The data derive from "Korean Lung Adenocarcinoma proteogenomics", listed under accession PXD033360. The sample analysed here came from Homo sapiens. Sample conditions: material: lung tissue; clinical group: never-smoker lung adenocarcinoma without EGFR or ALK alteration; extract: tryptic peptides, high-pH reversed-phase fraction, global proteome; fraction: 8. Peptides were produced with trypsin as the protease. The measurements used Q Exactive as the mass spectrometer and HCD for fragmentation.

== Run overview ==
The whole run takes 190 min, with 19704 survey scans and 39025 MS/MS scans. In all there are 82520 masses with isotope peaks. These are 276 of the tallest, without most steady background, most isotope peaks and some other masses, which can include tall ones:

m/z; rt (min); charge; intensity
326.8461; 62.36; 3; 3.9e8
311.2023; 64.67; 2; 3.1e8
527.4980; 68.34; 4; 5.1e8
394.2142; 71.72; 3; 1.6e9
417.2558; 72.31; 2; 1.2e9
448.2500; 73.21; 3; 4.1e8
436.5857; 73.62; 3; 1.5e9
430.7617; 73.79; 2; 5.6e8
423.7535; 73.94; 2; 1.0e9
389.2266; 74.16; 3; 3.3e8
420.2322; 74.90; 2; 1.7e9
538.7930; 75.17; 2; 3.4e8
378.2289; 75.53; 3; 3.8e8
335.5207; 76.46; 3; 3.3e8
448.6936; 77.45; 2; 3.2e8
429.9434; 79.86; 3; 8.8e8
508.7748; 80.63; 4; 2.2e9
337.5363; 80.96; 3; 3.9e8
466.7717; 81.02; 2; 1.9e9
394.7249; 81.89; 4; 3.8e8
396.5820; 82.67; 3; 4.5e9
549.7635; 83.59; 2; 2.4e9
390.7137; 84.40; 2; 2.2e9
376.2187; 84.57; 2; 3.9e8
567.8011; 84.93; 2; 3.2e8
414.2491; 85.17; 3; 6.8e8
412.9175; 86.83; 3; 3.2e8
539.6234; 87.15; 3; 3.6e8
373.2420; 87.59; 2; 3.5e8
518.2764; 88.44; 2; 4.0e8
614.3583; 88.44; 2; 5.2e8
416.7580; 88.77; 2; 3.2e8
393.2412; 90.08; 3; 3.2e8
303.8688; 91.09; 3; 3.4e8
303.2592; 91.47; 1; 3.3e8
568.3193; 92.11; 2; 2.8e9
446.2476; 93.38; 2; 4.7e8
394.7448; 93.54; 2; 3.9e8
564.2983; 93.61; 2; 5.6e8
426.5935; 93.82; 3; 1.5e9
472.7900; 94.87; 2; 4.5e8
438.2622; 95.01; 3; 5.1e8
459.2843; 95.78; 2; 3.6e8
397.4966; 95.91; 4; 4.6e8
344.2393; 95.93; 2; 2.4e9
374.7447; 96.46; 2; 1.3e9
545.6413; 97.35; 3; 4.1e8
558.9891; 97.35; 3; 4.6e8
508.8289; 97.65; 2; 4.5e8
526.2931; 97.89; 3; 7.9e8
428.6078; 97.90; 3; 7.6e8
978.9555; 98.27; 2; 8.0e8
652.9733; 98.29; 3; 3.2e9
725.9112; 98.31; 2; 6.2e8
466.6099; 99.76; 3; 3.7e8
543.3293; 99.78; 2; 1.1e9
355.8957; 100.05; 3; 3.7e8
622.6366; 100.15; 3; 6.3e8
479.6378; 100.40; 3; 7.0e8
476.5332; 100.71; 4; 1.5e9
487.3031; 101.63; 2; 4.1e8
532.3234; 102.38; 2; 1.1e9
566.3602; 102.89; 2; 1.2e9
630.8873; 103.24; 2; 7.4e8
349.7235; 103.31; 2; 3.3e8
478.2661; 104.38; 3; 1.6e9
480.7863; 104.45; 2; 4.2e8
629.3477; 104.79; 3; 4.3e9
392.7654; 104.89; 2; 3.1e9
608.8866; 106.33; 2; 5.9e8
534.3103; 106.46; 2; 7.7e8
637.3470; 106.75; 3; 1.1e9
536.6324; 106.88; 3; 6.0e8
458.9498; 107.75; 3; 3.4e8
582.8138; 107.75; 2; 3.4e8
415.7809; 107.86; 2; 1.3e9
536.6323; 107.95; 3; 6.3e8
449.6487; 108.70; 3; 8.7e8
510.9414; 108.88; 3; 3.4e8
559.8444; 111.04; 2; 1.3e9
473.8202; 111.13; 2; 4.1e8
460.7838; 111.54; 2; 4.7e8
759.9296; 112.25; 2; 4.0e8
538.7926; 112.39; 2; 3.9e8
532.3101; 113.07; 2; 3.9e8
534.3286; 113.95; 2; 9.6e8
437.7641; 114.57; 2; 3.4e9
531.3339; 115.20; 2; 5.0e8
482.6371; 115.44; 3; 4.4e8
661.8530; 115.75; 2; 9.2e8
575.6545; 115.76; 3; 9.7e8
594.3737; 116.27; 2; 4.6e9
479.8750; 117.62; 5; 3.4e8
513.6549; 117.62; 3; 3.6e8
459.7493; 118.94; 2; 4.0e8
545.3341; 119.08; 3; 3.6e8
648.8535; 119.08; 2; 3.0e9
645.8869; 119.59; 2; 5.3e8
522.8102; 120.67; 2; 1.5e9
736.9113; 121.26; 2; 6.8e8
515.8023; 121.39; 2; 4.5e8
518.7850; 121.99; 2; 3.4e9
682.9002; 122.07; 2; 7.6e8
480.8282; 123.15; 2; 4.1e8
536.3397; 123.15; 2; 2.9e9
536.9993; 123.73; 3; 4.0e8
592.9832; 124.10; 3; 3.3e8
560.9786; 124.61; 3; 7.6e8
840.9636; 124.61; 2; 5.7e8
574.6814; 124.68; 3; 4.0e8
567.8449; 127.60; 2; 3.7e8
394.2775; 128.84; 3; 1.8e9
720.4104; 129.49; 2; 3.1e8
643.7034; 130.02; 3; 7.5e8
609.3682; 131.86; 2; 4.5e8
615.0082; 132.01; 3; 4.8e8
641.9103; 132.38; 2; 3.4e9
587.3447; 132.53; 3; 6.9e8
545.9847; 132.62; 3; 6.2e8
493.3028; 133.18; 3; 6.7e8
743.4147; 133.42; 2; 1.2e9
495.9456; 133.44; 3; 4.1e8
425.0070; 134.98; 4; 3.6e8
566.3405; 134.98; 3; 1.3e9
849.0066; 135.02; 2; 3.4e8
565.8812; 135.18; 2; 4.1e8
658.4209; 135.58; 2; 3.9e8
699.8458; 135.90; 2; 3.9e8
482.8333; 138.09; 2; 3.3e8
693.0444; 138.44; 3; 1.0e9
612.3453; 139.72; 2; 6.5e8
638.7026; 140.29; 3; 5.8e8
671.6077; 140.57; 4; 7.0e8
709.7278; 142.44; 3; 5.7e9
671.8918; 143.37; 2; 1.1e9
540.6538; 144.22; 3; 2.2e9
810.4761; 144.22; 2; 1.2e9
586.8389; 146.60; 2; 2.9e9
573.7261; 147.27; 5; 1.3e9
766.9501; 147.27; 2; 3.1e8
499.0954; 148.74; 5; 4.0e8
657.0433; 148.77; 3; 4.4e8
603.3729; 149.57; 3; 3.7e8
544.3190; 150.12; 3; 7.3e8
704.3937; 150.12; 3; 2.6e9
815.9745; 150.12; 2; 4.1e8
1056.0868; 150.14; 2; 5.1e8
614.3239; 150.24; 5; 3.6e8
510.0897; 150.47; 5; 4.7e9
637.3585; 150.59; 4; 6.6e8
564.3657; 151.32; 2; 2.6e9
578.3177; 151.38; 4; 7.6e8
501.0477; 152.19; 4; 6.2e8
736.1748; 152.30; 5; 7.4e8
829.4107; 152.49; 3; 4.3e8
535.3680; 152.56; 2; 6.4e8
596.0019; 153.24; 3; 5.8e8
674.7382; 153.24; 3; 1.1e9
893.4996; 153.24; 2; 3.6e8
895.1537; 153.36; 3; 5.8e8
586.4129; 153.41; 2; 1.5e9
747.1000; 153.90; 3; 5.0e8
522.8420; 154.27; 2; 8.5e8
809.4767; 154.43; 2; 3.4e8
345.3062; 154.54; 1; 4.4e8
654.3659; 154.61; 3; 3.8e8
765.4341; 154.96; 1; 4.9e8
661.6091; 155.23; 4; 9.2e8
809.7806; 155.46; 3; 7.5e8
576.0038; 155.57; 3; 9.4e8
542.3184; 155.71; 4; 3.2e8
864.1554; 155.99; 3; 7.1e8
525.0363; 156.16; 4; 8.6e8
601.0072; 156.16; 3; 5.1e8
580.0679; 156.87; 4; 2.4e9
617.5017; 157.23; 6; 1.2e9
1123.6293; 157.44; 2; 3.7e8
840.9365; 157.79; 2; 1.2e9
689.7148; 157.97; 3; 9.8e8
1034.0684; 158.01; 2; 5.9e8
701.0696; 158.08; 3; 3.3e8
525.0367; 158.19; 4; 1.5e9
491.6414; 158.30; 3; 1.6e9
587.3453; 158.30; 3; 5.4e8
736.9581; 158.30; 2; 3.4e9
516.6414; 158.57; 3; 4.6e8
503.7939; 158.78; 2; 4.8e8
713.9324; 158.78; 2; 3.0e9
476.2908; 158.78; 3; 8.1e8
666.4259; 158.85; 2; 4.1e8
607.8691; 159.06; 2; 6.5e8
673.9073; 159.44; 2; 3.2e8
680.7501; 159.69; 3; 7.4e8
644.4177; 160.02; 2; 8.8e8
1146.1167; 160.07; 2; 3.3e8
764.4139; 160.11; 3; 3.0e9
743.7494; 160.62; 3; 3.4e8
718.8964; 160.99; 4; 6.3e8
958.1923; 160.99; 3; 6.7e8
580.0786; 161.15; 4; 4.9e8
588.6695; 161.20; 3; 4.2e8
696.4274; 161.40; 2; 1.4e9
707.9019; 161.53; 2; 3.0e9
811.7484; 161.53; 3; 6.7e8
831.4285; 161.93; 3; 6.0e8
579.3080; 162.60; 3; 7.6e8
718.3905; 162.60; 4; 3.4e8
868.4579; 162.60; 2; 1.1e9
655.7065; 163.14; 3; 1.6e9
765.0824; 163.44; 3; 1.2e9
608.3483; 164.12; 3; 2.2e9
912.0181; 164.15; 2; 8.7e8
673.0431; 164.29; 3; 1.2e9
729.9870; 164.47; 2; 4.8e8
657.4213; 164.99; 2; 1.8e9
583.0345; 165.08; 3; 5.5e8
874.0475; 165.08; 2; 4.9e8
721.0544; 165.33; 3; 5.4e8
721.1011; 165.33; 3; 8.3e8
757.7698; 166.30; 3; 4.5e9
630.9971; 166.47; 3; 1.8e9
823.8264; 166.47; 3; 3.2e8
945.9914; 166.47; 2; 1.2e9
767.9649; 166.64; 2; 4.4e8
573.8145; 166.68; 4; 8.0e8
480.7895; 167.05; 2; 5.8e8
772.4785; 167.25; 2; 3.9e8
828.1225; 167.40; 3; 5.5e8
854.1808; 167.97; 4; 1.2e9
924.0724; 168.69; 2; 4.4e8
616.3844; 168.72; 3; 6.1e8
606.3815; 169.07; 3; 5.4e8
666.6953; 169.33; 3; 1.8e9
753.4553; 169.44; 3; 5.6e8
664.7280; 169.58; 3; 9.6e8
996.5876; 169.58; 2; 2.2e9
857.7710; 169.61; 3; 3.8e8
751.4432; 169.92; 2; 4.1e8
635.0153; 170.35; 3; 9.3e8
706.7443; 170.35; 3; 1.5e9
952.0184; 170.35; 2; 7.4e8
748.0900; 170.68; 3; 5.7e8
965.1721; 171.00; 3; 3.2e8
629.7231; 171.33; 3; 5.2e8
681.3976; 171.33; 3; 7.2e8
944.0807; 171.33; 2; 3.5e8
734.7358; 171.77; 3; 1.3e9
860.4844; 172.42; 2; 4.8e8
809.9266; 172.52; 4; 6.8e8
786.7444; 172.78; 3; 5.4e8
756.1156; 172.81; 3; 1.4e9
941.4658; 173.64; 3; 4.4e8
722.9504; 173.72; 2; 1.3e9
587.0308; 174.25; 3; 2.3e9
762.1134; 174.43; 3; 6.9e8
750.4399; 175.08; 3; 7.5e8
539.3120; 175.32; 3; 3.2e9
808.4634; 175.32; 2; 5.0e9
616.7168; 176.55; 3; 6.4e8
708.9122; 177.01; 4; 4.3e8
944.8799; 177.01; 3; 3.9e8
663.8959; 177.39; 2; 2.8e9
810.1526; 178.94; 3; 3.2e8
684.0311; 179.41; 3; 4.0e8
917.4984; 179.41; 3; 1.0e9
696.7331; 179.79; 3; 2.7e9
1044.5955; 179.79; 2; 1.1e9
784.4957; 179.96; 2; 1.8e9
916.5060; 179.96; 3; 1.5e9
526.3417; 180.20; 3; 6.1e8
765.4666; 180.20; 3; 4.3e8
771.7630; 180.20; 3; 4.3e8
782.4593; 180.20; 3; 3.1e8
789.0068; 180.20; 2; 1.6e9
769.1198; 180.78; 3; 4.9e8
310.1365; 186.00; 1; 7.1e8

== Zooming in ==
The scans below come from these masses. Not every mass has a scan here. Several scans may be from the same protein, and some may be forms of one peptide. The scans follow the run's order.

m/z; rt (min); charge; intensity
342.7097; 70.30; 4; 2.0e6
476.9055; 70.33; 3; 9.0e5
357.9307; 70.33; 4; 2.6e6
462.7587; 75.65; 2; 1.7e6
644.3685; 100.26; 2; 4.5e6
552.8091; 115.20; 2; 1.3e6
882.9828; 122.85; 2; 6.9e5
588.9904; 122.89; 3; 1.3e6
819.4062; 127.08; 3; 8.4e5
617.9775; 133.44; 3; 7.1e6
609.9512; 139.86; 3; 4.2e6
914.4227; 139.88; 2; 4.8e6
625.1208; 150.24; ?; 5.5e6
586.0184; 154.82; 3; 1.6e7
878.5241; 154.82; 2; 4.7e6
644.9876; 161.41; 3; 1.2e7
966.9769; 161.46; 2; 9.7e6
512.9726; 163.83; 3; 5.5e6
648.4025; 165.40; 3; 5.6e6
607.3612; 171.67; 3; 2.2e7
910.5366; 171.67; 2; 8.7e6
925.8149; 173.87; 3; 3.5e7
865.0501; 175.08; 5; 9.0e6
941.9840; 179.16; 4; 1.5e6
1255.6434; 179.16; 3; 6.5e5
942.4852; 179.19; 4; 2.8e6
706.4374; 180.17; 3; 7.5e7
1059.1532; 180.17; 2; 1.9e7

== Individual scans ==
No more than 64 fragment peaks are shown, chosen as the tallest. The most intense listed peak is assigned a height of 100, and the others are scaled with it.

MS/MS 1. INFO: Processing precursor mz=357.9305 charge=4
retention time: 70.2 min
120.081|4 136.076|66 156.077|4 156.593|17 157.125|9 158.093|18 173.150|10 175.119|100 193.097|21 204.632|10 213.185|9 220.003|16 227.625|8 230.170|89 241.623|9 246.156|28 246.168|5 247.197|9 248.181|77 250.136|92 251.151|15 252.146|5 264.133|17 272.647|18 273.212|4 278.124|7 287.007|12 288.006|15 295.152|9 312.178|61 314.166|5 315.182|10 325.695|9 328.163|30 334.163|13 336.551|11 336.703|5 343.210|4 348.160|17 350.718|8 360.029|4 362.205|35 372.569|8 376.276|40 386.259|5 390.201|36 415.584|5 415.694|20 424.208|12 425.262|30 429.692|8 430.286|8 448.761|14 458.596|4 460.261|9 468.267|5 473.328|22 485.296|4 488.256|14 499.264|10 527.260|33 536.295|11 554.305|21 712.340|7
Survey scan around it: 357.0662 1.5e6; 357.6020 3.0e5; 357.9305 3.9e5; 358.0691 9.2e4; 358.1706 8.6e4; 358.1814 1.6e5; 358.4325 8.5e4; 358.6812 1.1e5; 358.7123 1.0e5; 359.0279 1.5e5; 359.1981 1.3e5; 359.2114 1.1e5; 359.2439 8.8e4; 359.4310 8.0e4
Peptide call: (tmt)-C(cam)HQGYELHR
Chance of being right: 0.99
Fragment ions: Imm-Y (136.076), y2^2+ (156.593), y1-17 (158.093), y1 (175.119), tag ion (230.170), int(LH) (251.151), b2^2+ (264.133), y2-17 (295.152), y2 (312.178), b3^2+ (328.163), b4-17^2+ (348.160), a1 (362.205), b1 (390.201), y3 (425.262), b5-17^2+ (429.692), a2 (499.264), b2 (527.260), y4-18 (536.295), y4 (554.305), b4 (712.340)

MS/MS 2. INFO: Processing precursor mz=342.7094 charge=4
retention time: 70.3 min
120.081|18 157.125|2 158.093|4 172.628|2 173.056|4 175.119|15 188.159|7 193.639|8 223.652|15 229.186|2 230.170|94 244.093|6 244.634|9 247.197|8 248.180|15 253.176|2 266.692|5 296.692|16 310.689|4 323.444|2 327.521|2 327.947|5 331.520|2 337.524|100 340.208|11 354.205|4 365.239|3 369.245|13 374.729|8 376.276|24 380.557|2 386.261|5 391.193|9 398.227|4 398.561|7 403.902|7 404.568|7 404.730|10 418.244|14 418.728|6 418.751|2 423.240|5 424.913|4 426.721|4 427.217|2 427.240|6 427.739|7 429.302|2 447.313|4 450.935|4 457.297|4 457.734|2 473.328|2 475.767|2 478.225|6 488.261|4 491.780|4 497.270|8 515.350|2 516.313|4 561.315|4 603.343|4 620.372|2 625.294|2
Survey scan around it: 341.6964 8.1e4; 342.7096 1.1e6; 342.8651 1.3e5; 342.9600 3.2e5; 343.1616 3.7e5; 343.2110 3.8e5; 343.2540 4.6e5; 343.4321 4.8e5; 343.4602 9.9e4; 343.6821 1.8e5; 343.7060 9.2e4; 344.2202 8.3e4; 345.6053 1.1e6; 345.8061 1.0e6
Peptide call: (tmt)-RFSSERK(tmt)
Chance of being right: 0.99
Fragment ions: Imm-F (120.081), b1^2+ (193.639), tag ion (230.170), y2^2+ (266.692), b3^2+ (310.689), b6^3+ (331.520), b4^2+ (354.205), y4^2+ (374.729), y1 (376.276), y5^2+ (418.244), b5^2+ (418.728), b6-17^2+ (488.261), y6^2+ (491.780), y2-17 (515.350), b2-17 (516.313), b3-17 (603.343), b3 (620.372)

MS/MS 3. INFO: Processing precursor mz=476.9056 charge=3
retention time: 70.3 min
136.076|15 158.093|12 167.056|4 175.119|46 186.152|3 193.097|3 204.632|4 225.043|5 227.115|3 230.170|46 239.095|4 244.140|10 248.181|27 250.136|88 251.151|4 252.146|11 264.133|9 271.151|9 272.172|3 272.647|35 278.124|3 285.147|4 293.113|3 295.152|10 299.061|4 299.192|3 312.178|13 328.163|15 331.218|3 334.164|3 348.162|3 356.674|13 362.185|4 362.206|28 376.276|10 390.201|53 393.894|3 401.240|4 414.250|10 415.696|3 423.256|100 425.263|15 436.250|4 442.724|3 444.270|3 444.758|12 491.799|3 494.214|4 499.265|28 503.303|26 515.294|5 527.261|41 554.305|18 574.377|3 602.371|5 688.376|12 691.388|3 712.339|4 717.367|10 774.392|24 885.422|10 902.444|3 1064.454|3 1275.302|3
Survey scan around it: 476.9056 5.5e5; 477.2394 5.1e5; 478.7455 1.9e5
The same neutral mass as scan 1, at another charge and at about the same time. The peaks in common include scan 1's b2, b2^2+, b3^2+, b4, y1, y2, y3 and y4.
Peptide call: (tmt)-C(cam)HQGYELHR
Chance of being right: 0.99
Fragment ions: Imm-Y (136.076), y1-17 (158.093), y1 (175.119), tag ion (230.170), int(LH) (251.151), b2^2+ (264.133), int(YE) (293.113), y2-17 (295.152), y2 (312.178), b3^2+ (328.163), b4-17^2+ (348.162), b4^2+ (356.674), a1 (362.206), b1 (390.201), y3 (425.263), y7-18^2+ (442.724), b6-17^2+ (494.214), a2 (499.265), b2 (527.261), y4 (554.305), b4 (712.339), y5 (717.367), y6 (774.392), y7-17 (885.422), y7 (902.444)

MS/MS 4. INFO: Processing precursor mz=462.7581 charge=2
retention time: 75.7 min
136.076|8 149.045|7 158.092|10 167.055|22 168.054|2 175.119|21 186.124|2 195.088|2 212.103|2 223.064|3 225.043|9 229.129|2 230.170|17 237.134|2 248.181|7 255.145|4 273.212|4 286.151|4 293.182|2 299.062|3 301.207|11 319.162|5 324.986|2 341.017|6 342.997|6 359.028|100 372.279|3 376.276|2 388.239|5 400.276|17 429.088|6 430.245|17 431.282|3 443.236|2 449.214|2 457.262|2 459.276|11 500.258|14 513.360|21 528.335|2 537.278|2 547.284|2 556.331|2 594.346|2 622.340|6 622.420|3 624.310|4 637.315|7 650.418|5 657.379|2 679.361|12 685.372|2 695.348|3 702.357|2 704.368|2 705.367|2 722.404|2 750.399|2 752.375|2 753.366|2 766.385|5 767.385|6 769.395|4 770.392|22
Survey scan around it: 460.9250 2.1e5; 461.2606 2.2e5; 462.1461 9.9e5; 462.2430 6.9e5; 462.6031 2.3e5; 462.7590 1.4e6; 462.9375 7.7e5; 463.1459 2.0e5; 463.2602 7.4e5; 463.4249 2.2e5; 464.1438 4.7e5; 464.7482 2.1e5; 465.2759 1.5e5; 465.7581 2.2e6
Peptide call: (tmt)-ASAYGAR
Chance of being right: 0.99
Fragment ions: Imm-Y (136.076), y1-17 (158.092), y1 (175.119), y2-17 (229.129), tag ion (230.170), a1 (273.212), y3-17 (286.151), b1 (301.207), b2 (388.239), a3 (431.282), y4-17 (449.214), b3 (459.276), y5 (537.278), a4 (594.346), b4 (622.340), y6 (624.310), b5 (679.361), a6 (722.404), b6 (750.399)

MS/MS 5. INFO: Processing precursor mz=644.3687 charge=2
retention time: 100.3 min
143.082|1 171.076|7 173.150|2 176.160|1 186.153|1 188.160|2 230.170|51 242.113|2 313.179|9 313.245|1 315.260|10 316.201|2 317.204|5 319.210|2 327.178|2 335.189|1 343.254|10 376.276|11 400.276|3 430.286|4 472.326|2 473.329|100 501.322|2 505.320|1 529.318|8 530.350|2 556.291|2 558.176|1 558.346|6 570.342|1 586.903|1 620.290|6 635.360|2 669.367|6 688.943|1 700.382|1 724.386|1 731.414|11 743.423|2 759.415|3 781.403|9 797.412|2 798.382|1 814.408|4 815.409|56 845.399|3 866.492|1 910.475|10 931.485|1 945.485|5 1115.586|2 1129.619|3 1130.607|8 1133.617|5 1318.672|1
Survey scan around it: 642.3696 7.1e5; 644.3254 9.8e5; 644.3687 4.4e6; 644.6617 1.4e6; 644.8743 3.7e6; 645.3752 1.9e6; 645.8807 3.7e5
Peptide call: (tmt)-IGENGDPK(tmt)
Chance of being right: 0.99
Fragment ions: tag ion (230.170), a1 (315.260), b1 (343.254), y1 (376.276), b2 (400.276), y2 (473.329), a3 (501.322), b3 (529.318), y3-18 (570.342), precursor-18^2+ (635.360), b5 (700.382), y5 (759.415), b6-17 (798.382), b6 (815.409), y7 (945.485)

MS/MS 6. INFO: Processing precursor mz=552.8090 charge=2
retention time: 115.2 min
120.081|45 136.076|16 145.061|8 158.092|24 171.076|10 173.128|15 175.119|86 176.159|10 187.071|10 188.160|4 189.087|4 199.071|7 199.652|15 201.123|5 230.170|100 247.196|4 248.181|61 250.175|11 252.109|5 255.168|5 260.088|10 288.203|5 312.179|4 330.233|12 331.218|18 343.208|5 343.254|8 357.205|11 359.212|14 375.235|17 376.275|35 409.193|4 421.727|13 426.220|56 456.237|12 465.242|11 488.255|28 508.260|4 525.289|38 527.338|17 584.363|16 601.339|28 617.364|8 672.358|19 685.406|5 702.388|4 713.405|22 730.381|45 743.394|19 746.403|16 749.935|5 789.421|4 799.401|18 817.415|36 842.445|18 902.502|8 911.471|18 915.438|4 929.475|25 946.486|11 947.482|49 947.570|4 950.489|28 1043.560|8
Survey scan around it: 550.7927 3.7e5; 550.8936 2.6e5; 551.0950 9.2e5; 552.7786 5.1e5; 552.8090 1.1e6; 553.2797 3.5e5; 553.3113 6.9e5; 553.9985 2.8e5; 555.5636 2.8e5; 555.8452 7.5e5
Peptide call: (tmt)-EELESLR
Chance of being right: 0.99
Fragment ions: y1-17 (158.092), y1 (175.119), tag ion (230.170), y2 (288.203), a1 (331.218), b1 (359.212), y3 (375.235), b2 (488.255), b3 (601.339), y5 (617.364), a4 (702.388), b4 (730.381), y6 (746.403), a5 (789.421), b5-18 (799.401), b5 (817.415)

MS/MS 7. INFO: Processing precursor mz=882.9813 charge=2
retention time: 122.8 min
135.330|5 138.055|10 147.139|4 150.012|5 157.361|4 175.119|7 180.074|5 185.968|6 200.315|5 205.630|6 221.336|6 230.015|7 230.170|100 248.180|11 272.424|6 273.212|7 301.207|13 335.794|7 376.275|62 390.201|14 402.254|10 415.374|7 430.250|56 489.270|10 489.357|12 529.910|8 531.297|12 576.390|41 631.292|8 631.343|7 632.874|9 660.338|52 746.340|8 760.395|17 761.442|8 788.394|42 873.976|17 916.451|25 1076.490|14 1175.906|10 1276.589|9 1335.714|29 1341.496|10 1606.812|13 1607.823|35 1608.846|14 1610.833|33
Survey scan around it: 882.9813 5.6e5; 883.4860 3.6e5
Peptide call: (tmt)-AETEQQC(cam)LSLK(tmt)
Chance of being right: 0.99
Fragment ions: tag ion (230.170), a1 (273.212), b1 (301.207), y1 (376.275), a2 (402.254), b2 (430.250), y2 (489.357), b3 (531.297), y3 (576.390), b4 (660.338), b5 (788.394), precursor-18^2+ (873.976), b6 (916.451), b7 (1076.490), b9 (1276.589), y9 (1335.714)

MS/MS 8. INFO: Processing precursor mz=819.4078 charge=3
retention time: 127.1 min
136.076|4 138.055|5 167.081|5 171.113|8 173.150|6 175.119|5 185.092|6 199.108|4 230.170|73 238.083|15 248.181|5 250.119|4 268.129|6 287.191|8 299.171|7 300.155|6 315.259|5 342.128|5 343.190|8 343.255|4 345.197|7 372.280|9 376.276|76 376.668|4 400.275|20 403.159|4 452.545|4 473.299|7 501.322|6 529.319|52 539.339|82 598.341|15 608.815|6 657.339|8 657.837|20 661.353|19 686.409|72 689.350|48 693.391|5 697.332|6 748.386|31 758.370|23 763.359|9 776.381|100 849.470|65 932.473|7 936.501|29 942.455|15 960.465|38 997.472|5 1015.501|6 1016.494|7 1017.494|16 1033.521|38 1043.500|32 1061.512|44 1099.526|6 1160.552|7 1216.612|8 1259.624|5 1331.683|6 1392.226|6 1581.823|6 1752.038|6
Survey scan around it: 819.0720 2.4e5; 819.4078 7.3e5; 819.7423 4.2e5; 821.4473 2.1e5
Peptide call: (tmt)-GLEC(cam)SPSTPTM(ox)NSYFYK(tmt)
Chance of being right: 0.85
Other possibilities: (tmt)-GLEC(cam)SPSTP(ox)TMNSYFYK(tmt) (confidence 0.05)
Positional isomers that this scan does not fully resolve.
Fragment ions, taking the likeliest candidate: Imm-Y (136.076), int(SP-18) (167.081), int(TP-28) (171.113), int(SP) (185.092), int(TP) (199.108), tag ion (230.170), b1 (287.191), int(TPT) (300.155), a2 (372.280), y1 (376.276), b2 (400.275), a3 (501.322), b3 (529.319), y2 (539.339), a4 (661.353), y3 (686.409), b4 (689.350), a5 (748.386), b5-18 (758.370), b5 (776.381), y4 (849.470), a7 (932.473), y5 (936.501), b7-18 (942.455), b7 (960.465), y6-17 (1033.521), b8-18 (1043.500), b8 (1061.512), b10 (1259.624), y9-64 (1331.683)

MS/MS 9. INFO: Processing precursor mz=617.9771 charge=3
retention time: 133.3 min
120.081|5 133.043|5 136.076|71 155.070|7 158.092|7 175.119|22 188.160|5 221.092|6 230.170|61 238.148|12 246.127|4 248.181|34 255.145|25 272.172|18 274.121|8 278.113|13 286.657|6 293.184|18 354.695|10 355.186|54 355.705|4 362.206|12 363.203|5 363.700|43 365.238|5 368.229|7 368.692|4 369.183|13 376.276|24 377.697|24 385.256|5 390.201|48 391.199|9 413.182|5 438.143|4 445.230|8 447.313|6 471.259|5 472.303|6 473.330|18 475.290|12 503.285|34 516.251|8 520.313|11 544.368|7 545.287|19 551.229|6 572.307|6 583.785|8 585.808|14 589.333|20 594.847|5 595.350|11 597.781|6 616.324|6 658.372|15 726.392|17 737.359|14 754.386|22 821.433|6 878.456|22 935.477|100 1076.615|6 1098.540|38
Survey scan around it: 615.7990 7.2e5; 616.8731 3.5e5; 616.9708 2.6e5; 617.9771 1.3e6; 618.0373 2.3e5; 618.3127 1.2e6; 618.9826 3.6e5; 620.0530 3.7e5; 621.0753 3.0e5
Peptide call: (tmt)-C(cam)INHYGGYLC(cam)LPR
Chance of being right: 0.99
Fragment ions: Imm-C(cam) (133.043), Imm-Y (136.076), y1-17 (158.092), y1 (175.119), int(YG) (221.092), tag ion (230.170), int(LC(cam)-28) (246.127), y2-17 (255.145), y2 (272.172), int(LC(cam)) (274.121), int(YGG) (278.113), a1 (362.206), y3-17 (368.229), b4-18^2+ (368.692), b4-17^2+ (369.183), b4^2+ (377.697), y3 (385.256), b1 (390.201), int(GGYL) (391.199), a2 (475.290), b2 (503.285), b7^2+ (516.251), y4 (545.287), a3 (589.333), b8^2+ (597.781), y5 (658.372), a4 (726.392), b4-17 (737.359), b4 (754.386), y6 (821.433), y7 (878.456), y8 (935.477), y9 (1098.540)

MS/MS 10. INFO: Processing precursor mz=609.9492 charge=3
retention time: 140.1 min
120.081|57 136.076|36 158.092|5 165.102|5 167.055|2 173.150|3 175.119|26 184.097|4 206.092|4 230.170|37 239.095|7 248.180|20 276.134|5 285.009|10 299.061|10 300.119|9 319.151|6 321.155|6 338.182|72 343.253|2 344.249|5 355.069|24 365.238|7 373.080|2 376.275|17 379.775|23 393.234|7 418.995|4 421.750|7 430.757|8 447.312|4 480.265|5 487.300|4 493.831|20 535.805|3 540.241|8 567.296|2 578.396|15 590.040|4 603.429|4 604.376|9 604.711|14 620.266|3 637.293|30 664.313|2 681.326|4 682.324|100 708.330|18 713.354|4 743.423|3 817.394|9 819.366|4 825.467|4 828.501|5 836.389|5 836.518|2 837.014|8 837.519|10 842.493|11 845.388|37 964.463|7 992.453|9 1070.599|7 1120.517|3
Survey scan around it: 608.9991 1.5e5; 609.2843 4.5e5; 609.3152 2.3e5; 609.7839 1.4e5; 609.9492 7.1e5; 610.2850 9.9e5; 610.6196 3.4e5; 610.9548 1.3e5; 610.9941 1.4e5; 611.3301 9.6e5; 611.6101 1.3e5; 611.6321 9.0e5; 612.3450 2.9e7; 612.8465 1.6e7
Peptide call: (tmt)-YSSDYFQAPSDYR
Chance of being right: 0.99
Fragment ions: Imm-F (120.081), Imm-Y (136.076), y1-17 (158.092), y1 (175.119), tag ion (230.170), int(FQ) (276.134), int(PSD) (300.119), y5^2+ (319.151), y2-17 (321.155), y2 (338.182), a1 (365.238), b1 (393.234), b2 (480.265), y4 (540.241), b3 (567.296), y5-17 (620.266), y5 (637.293), b4-18 (664.313), b4 (682.324), y6 (708.330), a5 (817.394), y7-17 (819.366), y7 (836.389), b5 (845.388), a6 (964.463), b6 (992.453), b7 (1120.517)

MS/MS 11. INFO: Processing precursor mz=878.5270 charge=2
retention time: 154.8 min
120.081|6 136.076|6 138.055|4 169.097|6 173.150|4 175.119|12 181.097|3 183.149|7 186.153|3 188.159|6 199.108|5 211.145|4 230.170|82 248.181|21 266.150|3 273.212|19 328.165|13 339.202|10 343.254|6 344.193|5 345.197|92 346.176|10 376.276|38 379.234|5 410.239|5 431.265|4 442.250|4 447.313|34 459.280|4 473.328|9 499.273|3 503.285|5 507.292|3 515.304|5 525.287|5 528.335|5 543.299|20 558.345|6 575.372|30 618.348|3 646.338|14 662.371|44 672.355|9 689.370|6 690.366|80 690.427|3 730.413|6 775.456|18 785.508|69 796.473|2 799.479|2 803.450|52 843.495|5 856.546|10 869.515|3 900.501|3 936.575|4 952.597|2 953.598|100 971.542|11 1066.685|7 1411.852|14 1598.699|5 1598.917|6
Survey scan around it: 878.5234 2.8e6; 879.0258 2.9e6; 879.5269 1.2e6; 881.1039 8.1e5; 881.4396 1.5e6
Peptide call: (tmt)-DPTFIPAPIQAK(tmt)
Chance of being right: 0.99
Fragment ions: Imm-F (120.081), int(PA) (169.097), int(PT-18) (181.097), int(IP-28) (183.149), int(PT) (199.108), int(IP) (211.145), tag ion (230.170), int(PAP) (266.150), int(PTF-18) (328.165), int(PIQ) (339.202), b1 (345.197), int(PTF) (346.176), y1 (376.276), int(IPAP) (379.234), int(APIQ) (410.239), b2 (442.250), y2 (447.313), int(PAPIQ) (507.292), a3 (515.304), b3-18 (525.287), b3 (543.299), y3-17 (558.345), y3 (575.372), a4 (662.371), b4-18 (672.355), b4 (690.366), a5 (775.456), y5 (785.508), b5 (803.450), y6 (856.546), precursor-18^2+ (869.515), b6 (900.501), y7-17 (936.575), y7 (953.598), b7 (971.542), y8 (1066.685), y11 (1411.852)

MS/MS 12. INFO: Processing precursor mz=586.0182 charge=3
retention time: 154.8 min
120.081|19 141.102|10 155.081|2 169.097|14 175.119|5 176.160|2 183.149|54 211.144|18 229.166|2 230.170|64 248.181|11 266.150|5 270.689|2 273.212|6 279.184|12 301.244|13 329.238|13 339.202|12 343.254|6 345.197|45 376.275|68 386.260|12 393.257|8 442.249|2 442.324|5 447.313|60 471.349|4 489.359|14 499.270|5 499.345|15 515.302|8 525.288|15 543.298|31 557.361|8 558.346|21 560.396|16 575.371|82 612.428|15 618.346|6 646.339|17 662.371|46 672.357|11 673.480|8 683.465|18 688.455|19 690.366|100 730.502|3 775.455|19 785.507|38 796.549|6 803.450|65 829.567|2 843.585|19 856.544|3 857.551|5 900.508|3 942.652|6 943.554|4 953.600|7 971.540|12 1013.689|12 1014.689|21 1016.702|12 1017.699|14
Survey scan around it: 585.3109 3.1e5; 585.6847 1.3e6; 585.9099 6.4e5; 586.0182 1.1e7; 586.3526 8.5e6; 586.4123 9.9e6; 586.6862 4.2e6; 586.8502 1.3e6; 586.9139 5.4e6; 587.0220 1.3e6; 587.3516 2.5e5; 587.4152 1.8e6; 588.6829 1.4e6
Same neutral mass as scan 11, at another charge and at about the same time. Recurring here: that scan's b6, b7, y1, y2, y3, y5, y6 and y7.
Peptide call: (tmt)-DPTFIPAPIQAK(tmt)
Chance of being right: 0.99
Fragment ions: Imm-F (120.081), int(PA-28) (141.102), int(PA) (169.097), int(IP-28) (183.149), int(IP) (211.144), tag ion (230.170), int(PAP) (266.150), int(PIQ) (339.202), b1 (345.197), y1 (376.275), y5^2+ (393.257), b2 (442.249), y2 (447.313), a3 (515.302), b3-18 (525.288), b3 (543.298), y3-18 (557.361), y3-17 (558.346), y3 (575.371), a4 (662.371), b4-18 (672.357), y4 (688.455), b4 (690.366), a5 (775.455), y5 (785.507), b5 (803.450), y6 (856.544), b6 (900.508), y7 (953.600), b7 (971.540)

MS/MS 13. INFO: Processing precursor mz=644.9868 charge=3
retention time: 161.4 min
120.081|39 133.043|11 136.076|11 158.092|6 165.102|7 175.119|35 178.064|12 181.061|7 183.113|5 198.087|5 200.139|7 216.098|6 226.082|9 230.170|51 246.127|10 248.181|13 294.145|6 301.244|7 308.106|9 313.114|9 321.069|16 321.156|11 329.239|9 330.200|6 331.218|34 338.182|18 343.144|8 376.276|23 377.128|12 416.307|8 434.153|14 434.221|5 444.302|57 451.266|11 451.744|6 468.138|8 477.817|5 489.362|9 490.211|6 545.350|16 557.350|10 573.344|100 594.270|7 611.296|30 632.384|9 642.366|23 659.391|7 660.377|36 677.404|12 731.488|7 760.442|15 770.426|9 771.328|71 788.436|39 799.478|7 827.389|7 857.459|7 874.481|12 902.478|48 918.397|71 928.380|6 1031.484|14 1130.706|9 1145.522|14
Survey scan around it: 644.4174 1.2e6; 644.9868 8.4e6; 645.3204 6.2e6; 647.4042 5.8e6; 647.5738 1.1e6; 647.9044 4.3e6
Peptide call: (tmt)-TLESQNLFC(cam)C(cam)LYR
Chance of being right: 0.99
Fragment ions: Imm-F (120.081), Imm-C(cam) (133.043), Imm-Y (136.076), y1-17 (158.092), y1 (175.119), int(SQ-18) (198.087), int(SQ) (216.098), tag ion (230.170), int(FC(cam)) (308.106), int(C(cam)C(cam)) (321.069), y2-17 (321.156), b1 (331.218), y2 (338.182), a2 (416.307), int(C(cam)C(cam)L) (434.153), b2 (444.302), y3 (451.266), int(FC(cam)C(cam)) (468.138), a3 (545.350), b3 (573.344), y4-17 (594.270), y4 (611.296), a4 (632.384), b4-18 (642.366), b4 (660.377), a5 (760.442), b5-18 (770.426), y5 (771.328), b5 (788.436), a6 (874.481), b6 (902.478), y6 (918.397), y7 (1031.484), y8 (1145.522)

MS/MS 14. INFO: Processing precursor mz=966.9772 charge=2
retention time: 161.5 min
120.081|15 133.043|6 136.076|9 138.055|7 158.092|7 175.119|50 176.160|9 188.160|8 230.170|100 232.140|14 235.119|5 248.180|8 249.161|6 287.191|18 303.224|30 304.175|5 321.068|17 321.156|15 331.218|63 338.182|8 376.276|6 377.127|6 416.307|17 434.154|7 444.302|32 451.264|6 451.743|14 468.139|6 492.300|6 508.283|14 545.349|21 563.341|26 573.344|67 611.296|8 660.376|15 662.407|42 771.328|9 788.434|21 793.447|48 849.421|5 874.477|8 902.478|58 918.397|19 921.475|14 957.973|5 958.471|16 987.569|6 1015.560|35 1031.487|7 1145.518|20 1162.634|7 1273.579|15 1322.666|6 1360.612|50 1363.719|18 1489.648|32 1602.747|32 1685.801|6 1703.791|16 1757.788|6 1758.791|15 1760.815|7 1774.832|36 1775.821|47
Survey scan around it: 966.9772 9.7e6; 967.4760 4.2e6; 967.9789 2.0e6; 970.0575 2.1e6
The same neutral mass as scan 13, in a different charge state and at about the same time. The peaks in common include scan 13's y1, y2, y3, y4, y5, y6, y7 and y8.
Peptide call: (tmt)-TLESQNLFC(cam)C(cam)LYR
Chance of being right: 0.99
Fragment ions: Imm-F (120.081), Imm-C(cam) (133.043), Imm-Y (136.076), y1-17 (158.092), y1 (175.119), tag ion (230.170), a1 (303.224), int(C(cam)C(cam)) (321.068), y2-17 (321.156), b1 (331.218), y2 (338.182), a2 (416.307), int(C(cam)C(cam)L) (434.154), b2 (444.302), y3 (451.264), int(FC(cam)C(cam)) (468.139), a3 (545.349), b3 (573.344), y4 (611.296), b4 (660.376), y5 (771.328), b5 (788.434), a6 (874.477), b6 (902.478), y6 (918.397), precursor-18^2+ (957.973), precursor-17^2+ (958.471), a7 (987.569), b7 (1015.560), y7 (1031.487), y8 (1145.518), b8 (1162.634), y9 (1273.579), b9 (1322.666), y10 (1360.612), y11 (1489.648), y12 (1602.747)
Likely also present: (tmt)-YVAVMPPHIGDQPLTGAYTVTLDGR, charge 3, m/z 967.51; its peaks: y2 (232.140), b2 (492.300), b3 (563.341), b4 (662.407), b5 (793.447), y13 (1363.719)

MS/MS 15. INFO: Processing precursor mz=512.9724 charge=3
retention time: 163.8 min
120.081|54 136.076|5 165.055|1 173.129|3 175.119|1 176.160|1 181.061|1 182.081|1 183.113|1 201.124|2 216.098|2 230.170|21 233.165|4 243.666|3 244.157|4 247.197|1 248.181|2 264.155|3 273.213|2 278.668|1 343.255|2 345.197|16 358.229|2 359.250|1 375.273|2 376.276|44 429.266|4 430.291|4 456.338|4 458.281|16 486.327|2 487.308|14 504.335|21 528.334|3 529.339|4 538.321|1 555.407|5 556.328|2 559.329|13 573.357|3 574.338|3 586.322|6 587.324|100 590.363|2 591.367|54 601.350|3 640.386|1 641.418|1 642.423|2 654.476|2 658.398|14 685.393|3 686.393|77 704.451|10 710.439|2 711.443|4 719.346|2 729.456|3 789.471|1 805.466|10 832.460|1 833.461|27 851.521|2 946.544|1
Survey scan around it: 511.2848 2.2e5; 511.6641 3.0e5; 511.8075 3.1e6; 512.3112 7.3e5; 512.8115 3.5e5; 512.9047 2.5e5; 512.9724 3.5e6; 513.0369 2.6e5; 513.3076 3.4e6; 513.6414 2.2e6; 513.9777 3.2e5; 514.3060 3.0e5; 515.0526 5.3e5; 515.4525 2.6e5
Peptide call: (tmt)-DLEVFLSQK(tmt)
Chance of being right: 0.99
Fragment ions: Imm-F (120.081), int(LS-28) (173.129), int(LS-18) (183.113), int(LS) (201.124), int(SQ) (216.098), tag ion (230.170), y2-17^2+ (244.157), b1 (345.197), y1-17 (359.250), y1 (376.276), a2 (430.291), b2 (458.281), y2-18 (486.327), y2-17 (487.308), y2 (504.335), a3 (559.329), y3-18 (573.357), y3-17 (574.338), b3 (587.324), y3 (591.367), a4 (658.398), b4 (686.393), y4 (704.451), a5 (805.466), b5 (833.461), y5 (851.521), b6 (946.544)

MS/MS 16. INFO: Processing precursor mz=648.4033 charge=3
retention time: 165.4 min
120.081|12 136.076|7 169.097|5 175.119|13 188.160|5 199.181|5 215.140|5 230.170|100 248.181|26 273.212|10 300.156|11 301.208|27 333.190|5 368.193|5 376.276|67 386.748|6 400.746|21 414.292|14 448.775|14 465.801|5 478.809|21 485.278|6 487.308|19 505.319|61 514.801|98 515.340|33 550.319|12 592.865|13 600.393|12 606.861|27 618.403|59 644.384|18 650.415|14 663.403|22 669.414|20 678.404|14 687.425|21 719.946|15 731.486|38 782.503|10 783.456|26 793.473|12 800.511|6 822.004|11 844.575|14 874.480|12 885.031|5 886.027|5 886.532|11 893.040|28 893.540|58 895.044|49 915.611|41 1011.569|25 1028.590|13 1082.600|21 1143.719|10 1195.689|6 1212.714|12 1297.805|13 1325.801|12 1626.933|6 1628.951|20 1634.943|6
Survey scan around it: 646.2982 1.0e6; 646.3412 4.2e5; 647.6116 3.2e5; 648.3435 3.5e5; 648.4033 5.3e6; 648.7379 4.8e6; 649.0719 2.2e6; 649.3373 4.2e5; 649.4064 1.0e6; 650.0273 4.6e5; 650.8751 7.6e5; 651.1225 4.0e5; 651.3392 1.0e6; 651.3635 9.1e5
Peptide call: (tmt)-ALTERLDALLLEK(tmt)
Chance of being right: 0.99
Fragment ions: int(LT) (215.140), tag ion (230.170), a1 (273.212), int(LDA) (300.156), b1 (301.208), y1 (376.276), b5^2+ (400.746), b2 (414.292), b6-17^2+ (448.775), y2-18 (487.308), y2 (505.319), b7^2+ (514.801), b3 (515.340), b8^2+ (550.319), y3-18 (600.393), b9^2+ (606.861), y3 (618.403), b4 (644.384), y9^2+ (650.415), b10^2+ (663.403), b11^2+ (719.946), y4 (731.486), b5-17 (783.456), y12^2+ (822.004), y5 (844.575), y6 (915.611), b7-17 (1011.569), b7 (1028.590), b8-17 (1082.600), y8 (1143.719), b9-17 (1195.689), b9 (1212.714), a10 (1297.805), b10 (1325.801)

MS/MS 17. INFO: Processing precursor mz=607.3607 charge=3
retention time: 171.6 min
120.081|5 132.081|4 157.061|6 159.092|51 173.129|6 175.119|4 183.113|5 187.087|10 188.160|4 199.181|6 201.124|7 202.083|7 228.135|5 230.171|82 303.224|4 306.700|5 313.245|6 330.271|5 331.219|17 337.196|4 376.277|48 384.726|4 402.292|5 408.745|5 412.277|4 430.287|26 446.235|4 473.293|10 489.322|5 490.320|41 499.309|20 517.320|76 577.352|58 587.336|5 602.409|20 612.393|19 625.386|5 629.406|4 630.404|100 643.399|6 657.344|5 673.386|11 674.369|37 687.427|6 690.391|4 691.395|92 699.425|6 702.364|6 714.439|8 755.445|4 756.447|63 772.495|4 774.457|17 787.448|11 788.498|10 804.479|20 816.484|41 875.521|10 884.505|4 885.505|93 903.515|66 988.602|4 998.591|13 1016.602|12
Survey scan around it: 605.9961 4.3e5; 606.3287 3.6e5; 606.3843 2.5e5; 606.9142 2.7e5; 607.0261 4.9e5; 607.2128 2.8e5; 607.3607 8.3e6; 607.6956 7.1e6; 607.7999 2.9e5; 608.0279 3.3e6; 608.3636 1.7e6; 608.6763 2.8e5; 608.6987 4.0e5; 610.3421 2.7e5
Peptide call: (tmt)-TVSLWSLINSNK(tmt)
Chance of being right: 0.99
Fragment ions: Imm-W (159.092), int(SL-28) (173.129), int(SL-18) (183.113), int(SL) (201.124), int(NS) (202.083), int(IN) (228.135), tag ion (230.171), a1 (303.224), b1 (331.219), y4-18^2+ (337.196), y1 (376.277), a2 (402.292), b2-18 (412.277), b2 (430.287), y2-17 (473.293), a3 (489.322), y2 (490.320), b3-18 (499.309), b3 (517.320), y3 (577.352), a4 (602.409), b4-18 (612.393), b4 (630.404), y4-18 (673.386), y4-17 (674.369), y4 (691.395), y5-17 (787.448), y5 (804.479), b5 (816.484), a6 (875.521), b6-18 (885.505), b6 (903.515), a7 (988.602), b7-18 (998.591), b7 (1016.602)

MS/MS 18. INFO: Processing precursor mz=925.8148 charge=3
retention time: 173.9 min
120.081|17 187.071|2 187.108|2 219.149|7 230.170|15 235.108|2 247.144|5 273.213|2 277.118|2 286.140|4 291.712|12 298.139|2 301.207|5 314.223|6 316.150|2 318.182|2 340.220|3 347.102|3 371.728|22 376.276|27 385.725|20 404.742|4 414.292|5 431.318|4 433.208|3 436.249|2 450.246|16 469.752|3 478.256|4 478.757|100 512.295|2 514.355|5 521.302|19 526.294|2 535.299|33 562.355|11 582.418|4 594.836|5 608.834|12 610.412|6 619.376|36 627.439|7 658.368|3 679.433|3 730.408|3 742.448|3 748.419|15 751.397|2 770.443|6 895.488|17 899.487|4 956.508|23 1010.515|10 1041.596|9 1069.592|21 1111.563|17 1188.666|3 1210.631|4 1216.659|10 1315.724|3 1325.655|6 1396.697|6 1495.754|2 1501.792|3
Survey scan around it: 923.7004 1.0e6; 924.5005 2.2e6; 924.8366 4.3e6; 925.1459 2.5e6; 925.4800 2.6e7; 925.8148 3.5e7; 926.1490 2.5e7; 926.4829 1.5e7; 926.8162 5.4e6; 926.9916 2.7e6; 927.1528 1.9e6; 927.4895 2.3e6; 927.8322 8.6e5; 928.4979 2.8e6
Peptide call: (tmt)-ALM(ox)LC(cam)EGLFVADVTDFEGWK(tmt)
Chance of being right: 0.90
Fragment ions: Imm-F (120.081), tag ion (230.170), a1 (273.213), int(VAD) (286.140), int(DVT-18) (298.139), b1 (301.207), int(DVT) (316.150), int(GLF) (318.182), int(C(cam)EG) (347.102), y1 (376.276), b2 (414.292), int(FVAD) (433.208), y2 (562.355), b4-64 (610.412), y3 (619.376), y4-18 (730.408), y4 (748.419), b5-64 (770.443), y5 (895.488), b6-64 (899.487), b7-64 (956.508), y6 (1010.515), b8-64 (1069.592), y7 (1111.563), y8 (1210.631), b9-64 (1216.659), b10-64 (1315.724), y9 (1325.655), y10 (1396.697), y11 (1495.754), b12-64 (1501.792)

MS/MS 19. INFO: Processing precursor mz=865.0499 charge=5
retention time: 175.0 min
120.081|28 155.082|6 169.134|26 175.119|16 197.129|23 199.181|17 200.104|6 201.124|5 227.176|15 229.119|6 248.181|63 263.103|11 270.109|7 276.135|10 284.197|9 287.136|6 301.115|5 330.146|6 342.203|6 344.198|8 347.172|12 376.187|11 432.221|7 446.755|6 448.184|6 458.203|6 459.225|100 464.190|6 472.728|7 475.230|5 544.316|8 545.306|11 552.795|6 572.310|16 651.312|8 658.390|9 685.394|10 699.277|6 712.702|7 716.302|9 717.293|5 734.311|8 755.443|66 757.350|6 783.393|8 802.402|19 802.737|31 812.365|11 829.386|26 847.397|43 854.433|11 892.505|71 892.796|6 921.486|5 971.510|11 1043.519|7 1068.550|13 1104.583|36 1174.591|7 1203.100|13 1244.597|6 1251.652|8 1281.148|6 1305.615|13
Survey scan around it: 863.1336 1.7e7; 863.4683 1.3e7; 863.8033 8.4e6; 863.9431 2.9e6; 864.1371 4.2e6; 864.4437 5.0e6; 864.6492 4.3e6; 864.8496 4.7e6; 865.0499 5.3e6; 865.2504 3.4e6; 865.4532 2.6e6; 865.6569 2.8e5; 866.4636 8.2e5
Peptide call: (tmt)-QAFQGDSIPVFDLLILGVGPDGHTC(cam)SLFPDHPLLQER as its M+3 isotope
Chance of being right: 0.50
Other possibilities: (tmt)-Q(deam)AFQGDSIPVFDLLILGVGPDGHTC(cam)SLFPDHPLLQER as its M+2 isotope (confidence 0.05); other (confidence 0.45)
Deamidation and a 13C precursor both add about 1 Da.
Fragment ions, taking the likeliest candidate: Imm-F (120.081), y1 (175.119), int(GPD) (270.109), int(ILG) (284.197), y2-17 (287.136), int(QGD) (301.115), int(DLL) (342.203), int(PVF) (344.198), int(AFQ) (347.172), int(FDL) (376.187), y3 (432.221), y7^2+ (446.755), int(FQGD) (448.184), int(PVFD) (459.225), y4 (545.306), y9^2+ (552.795), int(PVFDL) (572.310), y5 (658.390), int(PVFDLL) (685.394), y6 (755.443), y7 (892.505), y9 (1104.583), y10 (1251.652)

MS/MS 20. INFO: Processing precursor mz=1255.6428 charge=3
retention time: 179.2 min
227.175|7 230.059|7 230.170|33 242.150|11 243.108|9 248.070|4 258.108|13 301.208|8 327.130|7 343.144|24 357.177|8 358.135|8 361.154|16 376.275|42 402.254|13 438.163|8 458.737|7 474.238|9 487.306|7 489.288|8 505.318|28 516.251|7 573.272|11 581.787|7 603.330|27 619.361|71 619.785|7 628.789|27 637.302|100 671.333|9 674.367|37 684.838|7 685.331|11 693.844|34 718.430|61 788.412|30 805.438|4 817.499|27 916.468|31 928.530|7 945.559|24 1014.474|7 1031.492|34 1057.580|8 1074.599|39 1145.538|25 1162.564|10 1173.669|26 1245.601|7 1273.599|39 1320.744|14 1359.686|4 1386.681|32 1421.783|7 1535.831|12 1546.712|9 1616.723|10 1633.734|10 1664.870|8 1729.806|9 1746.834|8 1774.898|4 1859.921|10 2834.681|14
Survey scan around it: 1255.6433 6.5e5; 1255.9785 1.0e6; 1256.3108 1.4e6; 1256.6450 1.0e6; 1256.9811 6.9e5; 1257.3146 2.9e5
Peptide call: (tmt)-ATSNANQDNQIC(cam)SILLQENTFVEQVVNEK(tmt)
Chance of being right: 0.99
Fragment ions: int(IL) (227.175), int(C(cam)S-18) (230.059), tag ion (230.170), int(QI) (242.150), int(NQ) (243.108), int(C(cam)S) (248.070), int(QE) (258.108), b1 (301.208), int(IC(cam)S-18) (343.144), int(VEQ) (357.177), int(NQD) (358.135), int(IC(cam)S) (361.154), y1 (376.275), b2 (402.254), int(IC(cam)SI) (474.238), y2-18 (487.306), b3 (489.288), y2 (505.318), b4 (603.330), y3 (619.361), b5 (674.367), y4 (718.430), b6 (788.412), y5 (817.499), b7 (916.468), y6-17 (928.530), y6 (945.559), b8-17 (1014.474), b8 (1031.492), y7-17 (1057.580), y7 (1074.599), b9 (1145.538), y8 (1173.669), a10 (1245.601), b10 (1273.599), y9 (1320.744), b11 (1386.681), y10 (1421.783), y11 (1535.831), b12 (1546.712), b13-17 (1616.723), b13 (1633.734), y12 (1664.870), b14-17 (1729.806), b14 (1746.834), b15 (1859.921)

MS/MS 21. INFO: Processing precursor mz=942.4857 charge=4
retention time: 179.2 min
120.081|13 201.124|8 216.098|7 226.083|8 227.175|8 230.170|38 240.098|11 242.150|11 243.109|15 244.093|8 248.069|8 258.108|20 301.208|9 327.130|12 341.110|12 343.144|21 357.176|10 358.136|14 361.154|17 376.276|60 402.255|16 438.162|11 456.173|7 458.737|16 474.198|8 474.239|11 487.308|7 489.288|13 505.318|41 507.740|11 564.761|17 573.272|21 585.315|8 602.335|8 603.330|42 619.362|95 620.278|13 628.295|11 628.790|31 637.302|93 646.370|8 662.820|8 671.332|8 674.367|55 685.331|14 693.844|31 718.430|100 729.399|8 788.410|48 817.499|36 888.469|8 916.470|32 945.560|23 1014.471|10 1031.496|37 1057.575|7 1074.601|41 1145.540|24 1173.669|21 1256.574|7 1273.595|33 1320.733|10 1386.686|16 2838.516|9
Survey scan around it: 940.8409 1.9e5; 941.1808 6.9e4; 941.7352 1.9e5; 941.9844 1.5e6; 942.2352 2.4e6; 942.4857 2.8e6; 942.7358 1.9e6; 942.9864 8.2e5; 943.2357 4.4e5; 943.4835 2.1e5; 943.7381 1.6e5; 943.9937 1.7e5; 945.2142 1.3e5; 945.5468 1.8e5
Peptide call: (tmt)-ATSNANQDNQIC(cam)SILLQENTFVEQVVNEK(tmt) as its M+2 isotope
Chance of being right: 0.95
Fragment ions: Imm-F (120.081), int(SI) (201.124), int(NT) (216.098), int(IL) (227.175), tag ion (230.170), int(QE-18) (240.098), int(QI) (242.150), int(NQ) (243.109), int(QD) (244.093), int(C(cam)S) (248.069), int(QE) (258.108), b1 (301.208), int(IC(cam)S-18) (343.144), int(VEQ) (357.176), int(NQD) (358.136), int(IC(cam)S) (361.154), y1 (376.276), b2 (402.255), int(IC(cam)SI) (474.239), y2-18 (487.308), b3 (489.288), y2 (505.318), b4-18 (585.315), y3-17 (602.335), b4 (603.330), y3 (619.362), a5 (646.370), b5 (674.367), y4 (718.430), b6 (788.410), y5 (817.499), a7 (888.469), b7 (916.470), y6 (945.560), b8-17 (1014.471), b8 (1031.496), y7-17 (1057.575), y7 (1074.601), b9 (1145.540), y8 (1173.669), b10-17 (1256.574), b10 (1273.595), y9 (1320.733), b11 (1386.686)

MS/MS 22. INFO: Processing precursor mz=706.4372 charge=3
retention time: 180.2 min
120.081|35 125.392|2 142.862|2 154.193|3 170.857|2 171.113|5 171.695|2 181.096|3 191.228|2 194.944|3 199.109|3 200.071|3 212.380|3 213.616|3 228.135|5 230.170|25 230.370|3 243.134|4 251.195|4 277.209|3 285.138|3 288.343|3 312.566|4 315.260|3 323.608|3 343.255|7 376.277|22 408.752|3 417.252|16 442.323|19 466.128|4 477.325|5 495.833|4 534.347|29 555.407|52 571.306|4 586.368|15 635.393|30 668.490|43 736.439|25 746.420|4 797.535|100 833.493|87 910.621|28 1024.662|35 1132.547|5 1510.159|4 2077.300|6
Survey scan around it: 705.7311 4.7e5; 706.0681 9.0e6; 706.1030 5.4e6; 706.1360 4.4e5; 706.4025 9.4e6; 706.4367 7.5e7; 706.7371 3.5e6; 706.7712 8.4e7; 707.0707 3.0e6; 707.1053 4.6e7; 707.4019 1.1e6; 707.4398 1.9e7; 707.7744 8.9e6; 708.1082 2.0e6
Peptide call: (tmt)-LVLLELNFLPTTGTK(tmt)
Chance of being right: 0.99
Fragment ions: Imm-F (120.081), int(PT-28) (171.113), int(PT-18) (181.096), int(PT) (199.109), int(LN) (228.135), tag ion (230.170), int(LE) (243.134), a1 (315.260), b1 (343.255), y1 (376.277), y6^2+ (417.252), b2 (442.323), y2 (477.325), y3 (534.347), b3 (555.407), y4 (635.393), b4 (668.490), y5 (736.439), b5 (797.535), y6 (833.493), b6 (910.621), b7 (1024.662)

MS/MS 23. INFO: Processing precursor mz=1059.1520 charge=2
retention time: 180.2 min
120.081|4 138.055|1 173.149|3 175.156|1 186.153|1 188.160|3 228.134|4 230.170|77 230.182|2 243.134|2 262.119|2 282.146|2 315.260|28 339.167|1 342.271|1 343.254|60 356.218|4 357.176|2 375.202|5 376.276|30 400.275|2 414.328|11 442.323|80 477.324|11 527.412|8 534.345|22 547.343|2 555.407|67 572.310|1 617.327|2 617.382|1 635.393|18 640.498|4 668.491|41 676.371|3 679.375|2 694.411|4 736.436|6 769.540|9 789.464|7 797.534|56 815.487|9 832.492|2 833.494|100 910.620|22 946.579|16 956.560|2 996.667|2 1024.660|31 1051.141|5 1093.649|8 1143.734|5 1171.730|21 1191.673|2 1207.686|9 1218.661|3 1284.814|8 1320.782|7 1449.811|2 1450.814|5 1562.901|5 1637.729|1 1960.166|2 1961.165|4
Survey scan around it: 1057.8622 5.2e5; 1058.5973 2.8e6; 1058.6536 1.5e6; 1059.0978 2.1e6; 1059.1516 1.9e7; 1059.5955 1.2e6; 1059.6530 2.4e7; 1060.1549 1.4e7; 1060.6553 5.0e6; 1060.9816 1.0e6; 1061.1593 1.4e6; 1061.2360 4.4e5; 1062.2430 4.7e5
The same neutral mass as scan 22, in a different charge state and at about the same time. Shared peaks include scan 22's b6, b7, y1, y2, y3, y4, y5 and y6.
Peptide call: (tmt)-LVLLELNFLPTTGTK(tmt)
Chance of being right: 0.99
Fragment ions: Imm-F (120.081), int(LN) (228.134), tag ion (230.170), int(LE) (243.134), int(NF) (262.119), a1 (315.260), int(ELN-18) (339.167), b1 (343.254), int(LLE) (356.218), int(ELN) (357.176), int(LNF) (375.202), y1 (376.276), a2 (414.328), b2 (442.323), y2 (477.324), a3 (527.412), y3 (534.345), b3 (555.407), y4-18 (617.382), y4 (635.393), a4 (640.498), b4 (668.491), y5 (736.436), a5 (769.540), b5 (797.534), y6-18 (815.487), y6 (833.494), b6 (910.620), y7 (946.579), a7 (996.667), b7 (1024.660), y8 (1093.649), a8 (1143.734), b8 (1171.730), y9 (1207.686), b9 (1284.814), y10 (1320.782), y11 (1449.811), y12 (1562.901)

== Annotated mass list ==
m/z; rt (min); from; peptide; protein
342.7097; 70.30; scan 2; (tmt)-RFSSERK(tmt); VAC14
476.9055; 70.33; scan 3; (tmt)-C(cam)HQGYELHR; EFEMP2
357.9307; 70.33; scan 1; (tmt)-C(cam)HQGYELHR; EFEMP2
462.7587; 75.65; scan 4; (tmt)-ASAYGAR; LGALS3BP
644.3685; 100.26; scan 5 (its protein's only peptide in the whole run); (tmt)-IGENGDPK(tmt); RWDD4 (rests on one peptide)
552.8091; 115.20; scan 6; (tmt)-EELESLR; GCC2 (or a close relative)
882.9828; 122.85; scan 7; (tmt)-AETEQQC(cam)LSLK(tmt); GCC2
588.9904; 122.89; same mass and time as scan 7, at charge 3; (tmt)-AETEQQC(cam)LSLK(tmt); GCC2
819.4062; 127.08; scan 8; (tmt)-GLEC(cam)SPSTPTM(ox)NSYFYK(tmt) (site uncertain); VAC14
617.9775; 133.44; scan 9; (tmt)-C(cam)INHYGGYLC(cam)LPR; EFEMP2
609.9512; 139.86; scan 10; (tmt)-YSSDYFQAPSDYR; LGALS3BP
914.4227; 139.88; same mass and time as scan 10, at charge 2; (tmt)-YSSDYFQAPSDYR; LGALS3BP
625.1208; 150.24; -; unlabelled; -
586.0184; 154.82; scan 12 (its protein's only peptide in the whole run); (tmt)-DPTFIPAPIQAK(tmt); AGT (rests on one peptide)
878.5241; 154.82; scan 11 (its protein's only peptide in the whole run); (tmt)-DPTFIPAPIQAK(tmt); AGT (rests on one peptide)
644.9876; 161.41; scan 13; (tmt)-TLESQNLFC(cam)C(cam)LYR; VAC14
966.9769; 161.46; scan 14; (tmt)-TLESQNLFC(cam)C(cam)LYR; VAC14
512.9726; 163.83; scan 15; (tmt)-DLEVFLSQK(tmt); GCC2
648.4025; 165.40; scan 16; (tmt)-ALTERLDALLLEK(tmt); GCC2
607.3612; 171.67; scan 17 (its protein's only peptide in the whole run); (tmt)-TVSLWSLINSNK(tmt); MTM1 (rests on one peptide)
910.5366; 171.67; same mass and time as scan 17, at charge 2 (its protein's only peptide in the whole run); (tmt)-TVSLWSLINSNK(tmt); MTM1 (rests on one peptide)
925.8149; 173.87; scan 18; (tmt)-ALM(ox)LC(cam)EGLFVADVTDFEGWK(tmt); LGALS3BP
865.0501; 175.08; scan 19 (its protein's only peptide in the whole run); (tmt)-QAFQGDSIPVFDLLILGVGPDGHTC(cam)SLFPDHPLLQER as its M+3 isotope (only a guess); PGLS, if the peptide is right (rests on one peptide)
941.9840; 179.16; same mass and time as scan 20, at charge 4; (tmt)-ATSNANQDNQIC(cam)SILLQENTFVEQVVNEK(tmt); GCC2
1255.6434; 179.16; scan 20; (tmt)-ATSNANQDNQIC(cam)SILLQENTFVEQVVNEK(tmt); GCC2
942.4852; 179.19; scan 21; (tmt)-ATSNANQDNQIC(cam)SILLQENTFVEQVVNEK(tmt) as its M+2 isotope; GCC2
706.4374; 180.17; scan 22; (tmt)-LVLLELNFLPTTGTK(tmt); PSMD8
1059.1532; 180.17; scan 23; (tmt)-LVLLELNFLPTTGTK(tmt); PSMD8

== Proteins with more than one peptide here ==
- Scans 1, 3 and 9: 2 peptides of EGF-containing fibulin-like extracellular matrix protein 2 (EFEMP2, O95967). These scans cover residues 71-83 and 228-236 of its 443 residues.
- Scans 2, 8, 13 and 14: 3 peptides of Protein VAC14 homolog (VAC14, Q08AM6). These scans cover residues 513-529, 537-543 and 611-623 of its 782 residues.
- Scans 4, 10 and 18: 3 peptides of Galectin-3-binding protein (LGALS3BP, Q08380). These scans cover residues 231-237, 442-454 and 522-541 of its 585 residues.
- Scans 6, 7, 15, 16, 20 and 21: 5 peptides of GRIP and coiled-coil domain-containing protein 2 (GCC2, Q8IWJ2). These scans cover residues 73-96, 305-333, 707-715 and 993-999 of its 1684 residues. 1 of the peptides could also come from a close relative.